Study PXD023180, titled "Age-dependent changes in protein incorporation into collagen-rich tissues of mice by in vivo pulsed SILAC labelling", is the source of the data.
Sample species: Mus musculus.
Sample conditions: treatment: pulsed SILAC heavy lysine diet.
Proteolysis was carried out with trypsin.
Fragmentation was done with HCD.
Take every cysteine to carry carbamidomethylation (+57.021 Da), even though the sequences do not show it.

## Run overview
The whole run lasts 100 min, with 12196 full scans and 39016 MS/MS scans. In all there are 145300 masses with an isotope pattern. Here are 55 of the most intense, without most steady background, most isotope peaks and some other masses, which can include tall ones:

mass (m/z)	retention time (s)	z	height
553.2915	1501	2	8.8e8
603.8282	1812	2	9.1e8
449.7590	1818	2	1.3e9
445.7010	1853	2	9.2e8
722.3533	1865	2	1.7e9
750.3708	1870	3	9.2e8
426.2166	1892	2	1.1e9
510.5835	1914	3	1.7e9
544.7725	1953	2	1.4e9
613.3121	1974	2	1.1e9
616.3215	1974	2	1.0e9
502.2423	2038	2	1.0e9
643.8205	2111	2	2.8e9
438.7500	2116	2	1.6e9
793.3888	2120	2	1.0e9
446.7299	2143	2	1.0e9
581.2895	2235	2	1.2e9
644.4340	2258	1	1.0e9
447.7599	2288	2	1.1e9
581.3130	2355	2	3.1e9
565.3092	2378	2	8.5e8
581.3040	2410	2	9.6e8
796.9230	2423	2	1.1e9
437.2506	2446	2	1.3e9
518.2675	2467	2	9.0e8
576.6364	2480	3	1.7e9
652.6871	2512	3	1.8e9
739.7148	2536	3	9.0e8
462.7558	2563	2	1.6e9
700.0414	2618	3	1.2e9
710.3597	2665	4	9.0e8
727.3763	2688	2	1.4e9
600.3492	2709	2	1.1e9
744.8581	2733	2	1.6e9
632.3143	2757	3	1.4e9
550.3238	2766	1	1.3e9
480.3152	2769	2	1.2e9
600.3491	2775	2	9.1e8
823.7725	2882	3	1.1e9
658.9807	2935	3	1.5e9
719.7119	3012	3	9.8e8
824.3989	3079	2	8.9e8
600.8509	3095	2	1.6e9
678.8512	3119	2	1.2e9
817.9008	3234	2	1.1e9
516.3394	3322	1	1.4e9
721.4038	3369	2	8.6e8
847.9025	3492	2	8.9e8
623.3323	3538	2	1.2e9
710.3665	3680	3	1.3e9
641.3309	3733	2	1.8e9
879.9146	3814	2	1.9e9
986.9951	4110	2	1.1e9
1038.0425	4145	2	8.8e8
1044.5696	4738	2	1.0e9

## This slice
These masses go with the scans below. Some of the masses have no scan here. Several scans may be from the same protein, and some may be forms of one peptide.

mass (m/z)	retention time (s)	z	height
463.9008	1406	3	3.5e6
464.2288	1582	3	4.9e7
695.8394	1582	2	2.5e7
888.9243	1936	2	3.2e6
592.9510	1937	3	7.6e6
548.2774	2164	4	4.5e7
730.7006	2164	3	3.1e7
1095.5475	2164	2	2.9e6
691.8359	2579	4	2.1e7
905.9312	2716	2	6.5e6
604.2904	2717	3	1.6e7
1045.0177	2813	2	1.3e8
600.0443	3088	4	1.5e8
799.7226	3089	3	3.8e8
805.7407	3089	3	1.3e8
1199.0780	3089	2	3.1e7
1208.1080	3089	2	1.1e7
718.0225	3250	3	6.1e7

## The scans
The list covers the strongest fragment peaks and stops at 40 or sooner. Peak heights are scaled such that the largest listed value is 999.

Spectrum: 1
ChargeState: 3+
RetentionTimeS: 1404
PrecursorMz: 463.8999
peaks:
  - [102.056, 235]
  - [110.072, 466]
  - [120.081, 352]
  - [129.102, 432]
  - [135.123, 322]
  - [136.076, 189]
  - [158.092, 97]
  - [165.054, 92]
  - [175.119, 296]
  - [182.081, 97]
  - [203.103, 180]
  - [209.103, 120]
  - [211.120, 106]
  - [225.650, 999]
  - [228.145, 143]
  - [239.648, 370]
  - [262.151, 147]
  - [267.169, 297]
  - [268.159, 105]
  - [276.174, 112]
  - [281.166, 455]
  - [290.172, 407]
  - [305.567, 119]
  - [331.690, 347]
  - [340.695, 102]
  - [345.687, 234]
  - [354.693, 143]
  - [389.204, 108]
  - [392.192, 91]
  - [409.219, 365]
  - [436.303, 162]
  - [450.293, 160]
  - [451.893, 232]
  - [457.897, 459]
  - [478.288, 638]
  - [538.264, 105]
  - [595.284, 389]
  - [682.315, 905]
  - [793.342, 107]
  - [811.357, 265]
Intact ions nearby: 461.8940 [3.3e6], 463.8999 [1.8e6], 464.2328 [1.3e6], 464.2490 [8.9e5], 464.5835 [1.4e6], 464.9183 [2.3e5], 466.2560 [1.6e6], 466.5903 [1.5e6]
Fragment ions: y1 +R (175.119) | y2 +S (262.151) | y3 +F (409.219) | y4 +E (538.264) | y5 +G (595.284) | y6 +S (682.315) | y7 +E (811.357) | b2 +AR (228.145) | b4 +LH (478.288) | b4^2 (239.648) | b5^2 +T (290.172) | b6^2 +E (354.693) | y1-17 (158.092) | y3-17 (392.192) | y7-18 (793.342) | b2-17 (211.120) | b5-18^2 (281.166) | b6-18^2 (345.687) | b7-18^2 (389.204) | a4 (450.293) | precursor-18^3 (457.897) | imm. E (102.056) | imm. H (110.072) | imm. F (120.081)
Match: ARLHTESGEFSR [99%]
From: Myosin-4 (Myh4, Q5SX39)

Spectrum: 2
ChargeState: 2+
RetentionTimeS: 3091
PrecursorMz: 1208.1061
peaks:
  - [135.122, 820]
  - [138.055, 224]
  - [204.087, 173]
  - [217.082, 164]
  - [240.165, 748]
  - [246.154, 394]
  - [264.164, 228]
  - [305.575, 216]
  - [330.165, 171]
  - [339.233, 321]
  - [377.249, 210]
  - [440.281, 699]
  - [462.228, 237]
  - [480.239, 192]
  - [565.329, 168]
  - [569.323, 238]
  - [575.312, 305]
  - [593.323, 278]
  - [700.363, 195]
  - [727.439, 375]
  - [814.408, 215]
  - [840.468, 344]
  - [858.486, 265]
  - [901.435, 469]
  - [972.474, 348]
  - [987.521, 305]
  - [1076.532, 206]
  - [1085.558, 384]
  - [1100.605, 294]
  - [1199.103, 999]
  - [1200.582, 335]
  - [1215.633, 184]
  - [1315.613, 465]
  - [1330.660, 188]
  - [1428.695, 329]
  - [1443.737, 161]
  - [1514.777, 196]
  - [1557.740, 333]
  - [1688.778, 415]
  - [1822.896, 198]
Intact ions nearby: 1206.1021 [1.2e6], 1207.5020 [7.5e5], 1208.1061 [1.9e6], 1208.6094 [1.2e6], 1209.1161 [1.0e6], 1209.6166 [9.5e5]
Fragment ions: y2 +SK(+6) (240.165) | y3 +V (339.233) | y4 +T (440.281) | y5 +E (569.323) | y6 +M (700.363) | y7 +N (814.408) | y8 +S (901.435) | y9 +A (972.474) | y10 +L (1085.558) | y11 +D (1200.582) | y12 +D (1315.613) | y13 +I (1428.695) | y14 +E (1557.740) | y15 +M (1688.778) | y16 +K(+6) (1822.896) | y19^2 +SEL (1076.532) | b2 +EK(+6) (264.164) | b4 +SE (480.239) | b5 +L (593.323) | b6 +K(+6) (727.439) | b7 +M (858.486) | b8 +E (987.521) | b9 +I (1100.605) | b10 +D (1215.633) | b11 +D (1330.660) | b12 +L (1443.737) | b13 +A (1514.777) | y1-18 (135.122) | b2-18 (246.154) | b4-18 (462.228) | b5-18 (575.312) | b7-18 (840.468) | a5 (565.329) | precursor-18^2 (1199.103) | SE internal (217.082) | SEL internal (330.165) | ELK(+6) internal (377.249)
Match: EK(+6)SELK(+6)MEIDDLASNMETVSK(+6) [99%]
From: Myosin-4 (Myh4, Q5SX39)

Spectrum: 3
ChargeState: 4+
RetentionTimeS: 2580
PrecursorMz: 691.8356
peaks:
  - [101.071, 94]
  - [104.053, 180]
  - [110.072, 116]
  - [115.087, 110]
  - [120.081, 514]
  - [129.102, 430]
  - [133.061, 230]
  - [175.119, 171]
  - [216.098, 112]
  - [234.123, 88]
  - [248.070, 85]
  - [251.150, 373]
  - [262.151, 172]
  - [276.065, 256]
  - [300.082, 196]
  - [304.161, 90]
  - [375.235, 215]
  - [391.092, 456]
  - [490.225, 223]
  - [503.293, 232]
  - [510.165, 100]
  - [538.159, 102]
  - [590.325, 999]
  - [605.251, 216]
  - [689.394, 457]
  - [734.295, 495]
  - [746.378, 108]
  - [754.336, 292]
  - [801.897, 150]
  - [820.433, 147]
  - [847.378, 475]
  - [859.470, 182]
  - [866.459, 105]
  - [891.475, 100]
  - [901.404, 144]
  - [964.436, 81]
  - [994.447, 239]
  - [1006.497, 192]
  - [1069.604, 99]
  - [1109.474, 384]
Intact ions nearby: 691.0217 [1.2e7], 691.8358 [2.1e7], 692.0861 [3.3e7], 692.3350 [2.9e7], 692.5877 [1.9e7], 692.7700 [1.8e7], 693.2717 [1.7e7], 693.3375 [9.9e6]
Fragment ions: y1 +R (175.119) | y2 +S (262.151) | y3 +L (375.235) | y4 +Q (503.293) | y5 +S (590.325) | y6 +V (689.394) | y7 +M (820.433) | y8 +A (891.475) | y9 +D (1006.497) | y13^2 (746.378) | b2 +LH (251.150) | b7 (754.336) | b8 +F (901.404) | y14-18^2 (801.897) | b17-17^2 (964.436) | SQ internal (216.098) | imm. Q (101.071) | imm. M (104.053) | imm. H (110.072) | imm. F (120.081)
Match: LHTESGEFSRQ(deam)LDEKDAMVSQLSR [75%] / LHTESGEFSRQLDEKDAMVSQLSR selected as M+1 [15%]
From: Myosin-4 (Myh4, Q5SX39)

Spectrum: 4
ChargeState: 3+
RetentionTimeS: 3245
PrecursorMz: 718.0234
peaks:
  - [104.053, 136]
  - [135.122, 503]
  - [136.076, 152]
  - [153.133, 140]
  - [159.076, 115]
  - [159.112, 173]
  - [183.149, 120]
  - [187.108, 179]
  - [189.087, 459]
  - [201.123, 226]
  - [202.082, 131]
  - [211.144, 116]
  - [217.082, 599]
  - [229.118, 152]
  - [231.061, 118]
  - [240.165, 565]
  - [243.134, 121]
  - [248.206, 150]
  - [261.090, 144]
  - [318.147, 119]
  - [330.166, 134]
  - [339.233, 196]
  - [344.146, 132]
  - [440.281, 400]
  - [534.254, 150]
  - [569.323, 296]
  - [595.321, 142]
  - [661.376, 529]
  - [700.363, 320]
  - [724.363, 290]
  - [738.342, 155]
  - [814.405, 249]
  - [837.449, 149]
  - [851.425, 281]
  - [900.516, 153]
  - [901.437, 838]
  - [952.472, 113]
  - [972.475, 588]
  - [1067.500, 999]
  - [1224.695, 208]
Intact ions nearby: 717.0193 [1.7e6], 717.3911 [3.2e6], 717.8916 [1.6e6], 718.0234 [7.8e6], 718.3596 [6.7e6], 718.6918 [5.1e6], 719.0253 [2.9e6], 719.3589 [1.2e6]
Relative to scan 2, this peptide measures about 263.15 Da lighter. Shared peaks include that scan's y2, y3, y4, y5, y6, y7, y8 and y9. Shifted by that mass: scan 2's b5 to 330.166 (b3 here), b8 to 724.363 (b6 here), b9 to 837.449 (b7 here), b10 to 952.472 (b8 here), b11 to 1067.500 (b9 here).
Fragment ions: y1 +K(+6) (153.133) | y2 +S (240.165) | y3 +V (339.233) | y4 +T (440.281) | y5 +E (569.323) | y6 +M (700.363) | y7 +N (814.405) | y8 +S (901.437) | y9 +A (972.475) | b2 +SE (217.082) | b3 +L (330.166) | b5 +K(+6)M (595.321) | b6 +E (724.363) | b7 +I (837.449) | b8 +D (952.472) | b9 +D (1067.500) | b9^2 (534.254) | y1-18 (135.122) | a2 (189.087) | AS internal (159.076) | VS-28 internal (159.112) | VS internal (187.108) | TV internal (201.123) | SN internal (202.082) | ID internal (229.118) | DD internal (231.061) | EL internal (243.134) | LK(+6) internal (248.206) | ME internal (261.090) | IDD internal (344.146) | imm. M (104.053)
Match: SELK(+6)MEIDDLASNMETVSK(+6) [99%]
From: Myosin-4 (Myh4, Q5SX39)

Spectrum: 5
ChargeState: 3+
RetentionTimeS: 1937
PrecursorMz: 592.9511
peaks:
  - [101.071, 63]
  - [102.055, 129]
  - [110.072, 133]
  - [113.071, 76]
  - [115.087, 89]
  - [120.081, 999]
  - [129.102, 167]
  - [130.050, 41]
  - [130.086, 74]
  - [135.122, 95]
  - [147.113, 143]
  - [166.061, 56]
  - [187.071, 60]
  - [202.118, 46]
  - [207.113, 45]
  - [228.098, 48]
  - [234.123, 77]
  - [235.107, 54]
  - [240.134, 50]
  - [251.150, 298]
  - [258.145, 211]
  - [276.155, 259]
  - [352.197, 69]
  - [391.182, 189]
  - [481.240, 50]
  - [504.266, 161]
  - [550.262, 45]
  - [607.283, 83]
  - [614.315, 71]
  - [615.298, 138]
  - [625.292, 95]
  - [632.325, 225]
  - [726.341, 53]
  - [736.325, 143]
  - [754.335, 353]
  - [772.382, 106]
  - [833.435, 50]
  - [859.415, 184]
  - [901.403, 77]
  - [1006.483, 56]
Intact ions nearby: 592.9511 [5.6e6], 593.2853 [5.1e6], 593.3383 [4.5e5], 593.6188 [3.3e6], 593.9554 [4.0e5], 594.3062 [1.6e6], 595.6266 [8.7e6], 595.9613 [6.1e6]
Fragment ions: y1 +K (147.113) | y2 +E (276.155) | y3 +D (391.182) | y4 +L (504.266) | y5 +Q (632.325) | b2 +LH (251.150) | b3 +T (352.197) | b4 +E (481.240) | b6 +SG (625.292) | b7 +E (754.335) | b8 +F (901.403) | y1-18 (129.102) | y1-17 (130.086) | y2-18 (258.145) | y5-18 (614.315) | y5-17 (615.298) | y6-17 (772.382) | y7-17 (859.415) | y8-17 (1006.483) | b5-18 (550.262) | b6-18 (607.283) | b7-18 (736.325) | a7 (726.341) | GE internal (187.071) | FS-28 internal (207.113) | FS internal (235.107) | imm. Q (101.071) | imm. E (102.055) | imm. H (110.072) | imm. F (120.081)
Match: LHTESGEFSR(cit)QLDEK [90%]
From: Myosin-4 (Myh4, Q5SX39)

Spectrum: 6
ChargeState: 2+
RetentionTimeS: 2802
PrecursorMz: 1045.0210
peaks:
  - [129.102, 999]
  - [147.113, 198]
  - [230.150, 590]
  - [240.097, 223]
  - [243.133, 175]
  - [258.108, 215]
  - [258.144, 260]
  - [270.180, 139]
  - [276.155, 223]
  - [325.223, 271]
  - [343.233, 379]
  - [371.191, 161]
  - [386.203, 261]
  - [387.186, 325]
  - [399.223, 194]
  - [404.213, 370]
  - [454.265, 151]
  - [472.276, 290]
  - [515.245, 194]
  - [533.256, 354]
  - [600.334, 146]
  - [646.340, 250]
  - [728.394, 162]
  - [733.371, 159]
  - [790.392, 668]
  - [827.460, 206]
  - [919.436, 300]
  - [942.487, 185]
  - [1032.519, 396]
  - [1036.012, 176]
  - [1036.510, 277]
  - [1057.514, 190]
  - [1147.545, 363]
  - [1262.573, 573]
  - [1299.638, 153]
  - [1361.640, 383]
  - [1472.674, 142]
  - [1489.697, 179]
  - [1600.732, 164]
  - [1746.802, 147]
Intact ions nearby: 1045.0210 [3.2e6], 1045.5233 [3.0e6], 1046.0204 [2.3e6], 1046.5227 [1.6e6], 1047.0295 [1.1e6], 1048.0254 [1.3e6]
Fragment ions: y1 +K (147.113) | y2 +E (276.155) | y3 +Q (404.213) | y4 +E (533.256) | y5 +L (646.340) | y6 +S (733.371) | y7 +G (790.392) | y8 +E (919.436) | y9 +L (1032.519) | y10 +D (1147.545) | y11 +D (1262.573) | y12 +V (1361.640) | y13 +Q (1489.697) | y15 +EQ (1746.802) | b2 +TK (230.150) | b3 +L (343.233) | b4 +E (472.276) | b5 +Q (600.334) | b6 +Q (728.394) | b7 +V (827.460) | b8 +D (942.487) | b9 +D (1057.514) | b11 +LE (1299.638) | y1-18 (129.102) | y2-18 (258.144) | y3-18 (386.203) | y3-17 (387.186) | y4-18 (515.245) | y13-17 (1472.674) | y14-17 (1600.732) | b3-18 (325.223) | b4-18 (454.265) | precursor-18^2 (1036.012) | precursor-17^2 (1036.510) | EQ-18 internal (240.097) | LE internal (243.133) | EQ internal (258.108) | LEQ internal (371.191)
Match: TKLEQQVDDLEGSLEQEK [99%]
From: Myosin-4 (Myh4, Q5SX39) (or a close relative)

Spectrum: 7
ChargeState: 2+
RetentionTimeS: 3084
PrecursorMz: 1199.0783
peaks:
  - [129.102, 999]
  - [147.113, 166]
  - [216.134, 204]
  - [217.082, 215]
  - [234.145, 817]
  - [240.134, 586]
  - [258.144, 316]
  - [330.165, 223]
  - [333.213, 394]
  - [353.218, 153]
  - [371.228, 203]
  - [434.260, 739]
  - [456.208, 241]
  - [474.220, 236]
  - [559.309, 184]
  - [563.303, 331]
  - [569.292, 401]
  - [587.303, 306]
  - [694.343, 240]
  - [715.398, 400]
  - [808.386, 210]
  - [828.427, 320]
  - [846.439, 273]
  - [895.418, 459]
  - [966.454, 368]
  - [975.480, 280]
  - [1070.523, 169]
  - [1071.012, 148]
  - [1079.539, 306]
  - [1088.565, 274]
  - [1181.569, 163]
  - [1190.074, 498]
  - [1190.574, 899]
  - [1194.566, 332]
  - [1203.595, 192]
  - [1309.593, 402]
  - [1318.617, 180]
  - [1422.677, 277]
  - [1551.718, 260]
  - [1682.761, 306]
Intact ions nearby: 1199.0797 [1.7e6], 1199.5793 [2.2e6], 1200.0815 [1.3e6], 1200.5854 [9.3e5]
Fragment ions: y1 +K (147.113) | y2 +S (234.145) | y3 +V (333.213) | y4 +T (434.260) | y5 +E (563.303) | y6 +M (694.343) | y7 +N (808.386) | y8 +S (895.418) | y9 +A (966.454) | y10 +L (1079.539) | y11 +D (1194.566) | y12 +D (1309.593) | y13 +I (1422.677) | y14 +E (1551.718) | y15 +M (1682.761) | b2 +EK (258.144) | b4 +SE (474.220) | b5 +L (587.303) | b6 +K (715.398) | b7 +M (846.439) | b8 +E (975.480) | b9 +I (1088.565) | b10 +D (1203.595) | b11 +D (1318.617) | y1-18 (129.102) | y2-18 (216.134) | b2-18 (240.134) | b4-18 (456.208) | b5-18 (569.292) | b7-18 (828.427) | a5 (559.309) | precursor-18^2 (1190.074) | precursor-17^2 (1190.574) | SE internal (217.082) | SEL internal (330.165) | ELK-18 internal (353.218) | ELK internal (371.228)
Match: EKSELKMEIDDLASNMETVSK [99%]
From: Myosin-4 (Myh4, Q5SX39)

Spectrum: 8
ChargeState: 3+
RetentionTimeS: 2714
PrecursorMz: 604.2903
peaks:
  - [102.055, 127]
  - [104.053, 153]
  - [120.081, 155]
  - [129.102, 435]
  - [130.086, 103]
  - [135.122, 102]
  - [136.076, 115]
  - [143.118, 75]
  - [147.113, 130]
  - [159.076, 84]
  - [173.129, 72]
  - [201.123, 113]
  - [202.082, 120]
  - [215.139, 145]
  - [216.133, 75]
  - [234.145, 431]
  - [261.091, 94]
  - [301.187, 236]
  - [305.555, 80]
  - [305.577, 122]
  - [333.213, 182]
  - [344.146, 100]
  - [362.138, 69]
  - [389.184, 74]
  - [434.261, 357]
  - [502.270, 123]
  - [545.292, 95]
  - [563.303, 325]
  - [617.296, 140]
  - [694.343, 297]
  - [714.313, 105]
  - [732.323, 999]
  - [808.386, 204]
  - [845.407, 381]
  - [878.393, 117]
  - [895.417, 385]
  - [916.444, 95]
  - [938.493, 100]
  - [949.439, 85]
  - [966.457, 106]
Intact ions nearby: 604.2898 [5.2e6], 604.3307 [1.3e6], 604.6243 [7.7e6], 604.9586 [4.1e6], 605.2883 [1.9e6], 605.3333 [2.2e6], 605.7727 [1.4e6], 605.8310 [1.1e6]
Against scan 7, the neutral mass is about 586.29 Da lighter. Recurring here: scan 7's y2, y3, y4, y5, y6, y7, y8 and y9. Moved by the same mass: scan 7's b8 to 389.184 (b3 here), b9 to 502.270 (b4 here), b10 to 617.296 (b5 here), b11 to 732.323 (b6 here).
Fragment ions: y1 +K (147.113) | y2 +S (234.145) | y3 +V (333.213) | y4 +T (434.261) | y5 +E (563.303) | y6 +M (694.343) | y7 +N (808.386) | y8 +S (895.417) | y9 +A (966.457) | b3 +KME (389.184) | b4 +I (502.270) | b5 +D (617.296) | b6 +D (732.323) | b7 +L (845.407) | b8 +A (916.444) | y1-18 (129.102) | y1-17 (130.086) | y2-18 (216.133) | y5-18 (545.292) | y8-17 (878.393) | b6-18 (714.313) | AS internal (159.076) | TV-28 internal (173.129) | TV internal (201.123) | SN internal (202.082) | ME internal (261.091) | IDD internal (344.146) | MET internal (362.138) | imm. E (102.055) | imm. M (104.053)
Match: KMEIDDLASNMETVSK [99%]
From: Myosin-4 (Myh4, Q5SX39)

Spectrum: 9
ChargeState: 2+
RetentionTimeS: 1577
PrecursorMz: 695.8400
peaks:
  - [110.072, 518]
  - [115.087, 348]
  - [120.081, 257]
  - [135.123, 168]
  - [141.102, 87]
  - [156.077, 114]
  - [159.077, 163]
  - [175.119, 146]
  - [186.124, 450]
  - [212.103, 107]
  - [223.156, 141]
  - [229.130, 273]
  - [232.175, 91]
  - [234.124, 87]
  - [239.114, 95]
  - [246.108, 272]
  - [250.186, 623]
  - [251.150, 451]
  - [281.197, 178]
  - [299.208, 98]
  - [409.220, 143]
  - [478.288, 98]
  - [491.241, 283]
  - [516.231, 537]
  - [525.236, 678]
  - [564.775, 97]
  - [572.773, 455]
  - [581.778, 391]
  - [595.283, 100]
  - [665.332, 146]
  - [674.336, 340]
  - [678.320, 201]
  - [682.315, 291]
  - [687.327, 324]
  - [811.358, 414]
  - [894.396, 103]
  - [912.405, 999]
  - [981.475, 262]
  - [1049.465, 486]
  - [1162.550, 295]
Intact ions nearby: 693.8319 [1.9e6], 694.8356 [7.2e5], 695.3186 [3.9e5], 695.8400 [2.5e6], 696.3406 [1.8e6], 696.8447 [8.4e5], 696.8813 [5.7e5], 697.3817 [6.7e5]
Compared with scan 1, the neutral mass is about 0.99 Da heavier. The peaks in common include that scan's y1, y3, y5, y6 and y7. Moved by the same mass: scan 1's b2 to 229.130.
Fragment ions: y1 +R (175.119) | y3 +FS (409.220) | y5 +GE (595.283) | y6 +S (682.315) | y7 +E (811.358) | y8 +T (912.405) | y9 +H (1049.465) | y9^2 (525.236) | y10 +L (1162.550) | y10^2 (581.778) | b2 +AR(cit) (229.130) | y8-18 (894.396) | y9-18^2 (516.231) | y10-18^2 (572.773) | b2-17 (212.103) | precursor-17^2 (687.327) | LH-28 internal (223.156) | HT internal (239.114) | LH internal (251.150) | imm. H (110.072) | imm. F (120.081)
Match: AR(cit)LHTESGEFSR [85%]
From: Myosin-4 (Myh4, Q5SX39)

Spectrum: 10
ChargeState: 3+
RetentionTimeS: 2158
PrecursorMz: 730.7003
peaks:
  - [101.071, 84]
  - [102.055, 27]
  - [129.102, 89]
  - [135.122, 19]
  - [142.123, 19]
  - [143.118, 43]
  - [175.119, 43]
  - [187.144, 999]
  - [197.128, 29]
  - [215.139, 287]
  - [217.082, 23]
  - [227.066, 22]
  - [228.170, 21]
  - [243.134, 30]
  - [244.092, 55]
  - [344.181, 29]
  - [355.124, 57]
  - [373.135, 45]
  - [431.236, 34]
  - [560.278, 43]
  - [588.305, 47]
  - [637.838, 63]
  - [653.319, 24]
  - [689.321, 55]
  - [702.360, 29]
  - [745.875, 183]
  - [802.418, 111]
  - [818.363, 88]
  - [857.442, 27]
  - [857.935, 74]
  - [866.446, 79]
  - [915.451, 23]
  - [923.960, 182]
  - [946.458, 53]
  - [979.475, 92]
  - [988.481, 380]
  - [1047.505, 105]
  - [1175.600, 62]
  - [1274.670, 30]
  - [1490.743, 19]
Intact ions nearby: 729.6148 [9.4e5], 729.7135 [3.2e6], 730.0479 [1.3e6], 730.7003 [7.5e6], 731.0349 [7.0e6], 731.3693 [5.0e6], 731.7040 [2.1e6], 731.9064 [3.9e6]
Fragment ions: y1 +R (175.119) | y3 +QQ (431.236) | y4 +E (560.278) | y5 +E (689.321) | y6 +E (818.363) | y7 +K (946.458) | y8 +T (1047.505) | y9 +K (1175.600) | y9^2 (588.305) | y10 +V (1274.670) | y10^2 (637.838) | y11^2 +E (702.360) | y12 +S (1490.743) | y12^2 (745.875) | y13^2 +L (802.418) | y14^2 +Q (866.446) | y15^2 +D (923.960) | y16^2 +E (988.481) | b2 +TL (215.139) | b3 +E (344.181) | y14-18^2 (857.442) | y14-17^2 (857.935) | y15-17^2 (915.451) | y16-18^2 (979.475) | b2-18 (197.128) | a2 (187.144) | SE internal (217.082) | VK internal (228.170) | LE internal (243.134) | DQ internal (244.092) | EDQ-18 internal (355.124) | EDQ internal (373.135) | imm. Q (101.071) | imm. E (102.055)
Match: TLEDQLSEVKTKEEEQQR [99%]
From: Myosin-4 (Myh4, Q5SX39)

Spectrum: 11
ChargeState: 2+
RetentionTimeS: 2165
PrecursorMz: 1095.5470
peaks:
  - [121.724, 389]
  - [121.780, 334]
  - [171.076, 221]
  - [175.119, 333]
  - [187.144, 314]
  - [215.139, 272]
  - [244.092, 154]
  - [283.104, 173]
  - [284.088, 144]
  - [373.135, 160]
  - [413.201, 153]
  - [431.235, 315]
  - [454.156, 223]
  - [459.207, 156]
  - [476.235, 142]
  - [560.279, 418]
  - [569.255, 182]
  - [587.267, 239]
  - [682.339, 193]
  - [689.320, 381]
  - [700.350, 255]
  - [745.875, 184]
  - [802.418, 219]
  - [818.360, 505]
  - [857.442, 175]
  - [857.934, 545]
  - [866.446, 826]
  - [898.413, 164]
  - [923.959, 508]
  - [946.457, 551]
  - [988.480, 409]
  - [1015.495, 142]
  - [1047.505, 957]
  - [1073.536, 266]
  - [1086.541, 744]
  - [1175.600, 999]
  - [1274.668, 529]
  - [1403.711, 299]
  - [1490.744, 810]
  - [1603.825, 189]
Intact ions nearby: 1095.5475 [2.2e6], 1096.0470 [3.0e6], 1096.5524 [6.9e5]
The same neutral mass as scan 10, at another charge and at about the same time. The peaks in common include that scan's y9, y10, y12, y12^2, y13^2, y14^2, y15^2 and y16^2.
Fragment ions: y1 +R (175.119) | y3 +QQ (431.235) | y4 +E (560.279) | y5 +E (689.320) | y6 +E (818.360) | y7 +K (946.457) | y8 +T (1047.505) | y9 +K (1175.600) | y10 +V (1274.668) | y11 +E (1403.711) | y12 +S (1490.744) | y12^2 (745.875) | y13 +L (1603.825) | y13^2 (802.418) | y14^2 +Q (866.446) | y15^2 +D (923.959) | y16^2 +E (988.480) | b2 +TL (215.139) | b4 +ED (459.207) | b5 +Q (587.267) | b6 +L (700.350) | b9 +SEV (1015.495) | y14-18^2 (857.442) | y14-17^2 (857.934) | b5-18 (569.255) | b6-18 (682.339) | b8-18 (898.413) | a2 (187.144) | precursor-18^2 (1086.541) | DQ internal (244.092) | EDQ internal (373.135)
Match: TLEDQLSEVKTKEEEQQR [99%]
From: Myosin-4 (Myh4, Q5SX39)

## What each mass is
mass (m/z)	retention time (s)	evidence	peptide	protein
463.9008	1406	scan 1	ARLHTESGEFSR	Myh4
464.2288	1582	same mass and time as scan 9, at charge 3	AR(cit)LHTESGEFSR	Myh4
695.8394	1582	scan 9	AR(cit)LHTESGEFSR	Myh4
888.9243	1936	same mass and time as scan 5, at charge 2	LHTESGEFSR(cit)QLDEK	Myh4
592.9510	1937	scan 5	LHTESGEFSR(cit)QLDEK	Myh4
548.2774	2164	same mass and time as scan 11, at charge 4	TLEDQLSEVKTKEEEQQR	Myh4
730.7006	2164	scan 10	TLEDQLSEVKTKEEEQQR	Myh4
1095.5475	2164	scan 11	TLEDQLSEVKTKEEEQQR	Myh4
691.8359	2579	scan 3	LHTESGEFSRQ(deam)LDEKDAMVSQLSR (uncertain)	Myh4
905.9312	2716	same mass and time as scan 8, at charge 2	KMEIDDLASNMETVSK	Myh4
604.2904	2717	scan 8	KMEIDDLASNMETVSK	Myh4
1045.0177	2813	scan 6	TKLEQQVDDLEGSLEQEK	Myh4 (or a close relative)
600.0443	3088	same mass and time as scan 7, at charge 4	EKSELKMEIDDLASNMETVSK	Myh4
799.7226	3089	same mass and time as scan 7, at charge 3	EKSELKMEIDDLASNMETVSK	Myh4
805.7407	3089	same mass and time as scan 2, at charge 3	EK(+6)SELK(+6)MEIDDLASNMETVSK(+6)	Myh4
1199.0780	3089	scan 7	EKSELKMEIDDLASNMETVSK	Myh4
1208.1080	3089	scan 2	EK(+6)SELK(+6)MEIDDLASNMETVSK(+6)	Myh4
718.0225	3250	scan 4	SELK(+6)MEIDDLASNMETVSK(+6)	Myh4

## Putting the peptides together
- Scans 1, 2, 3, 4, 5, 6, 7, 8, 9, 10 and 11: 8 peptides of Myosin-4 (Myh4, Q5SX39). These scans cover residues 1029-1046, 1224-1244, 1255-1272 and 1282-1307 of its 1939 residues. 1 of the peptides could also come from a close relative.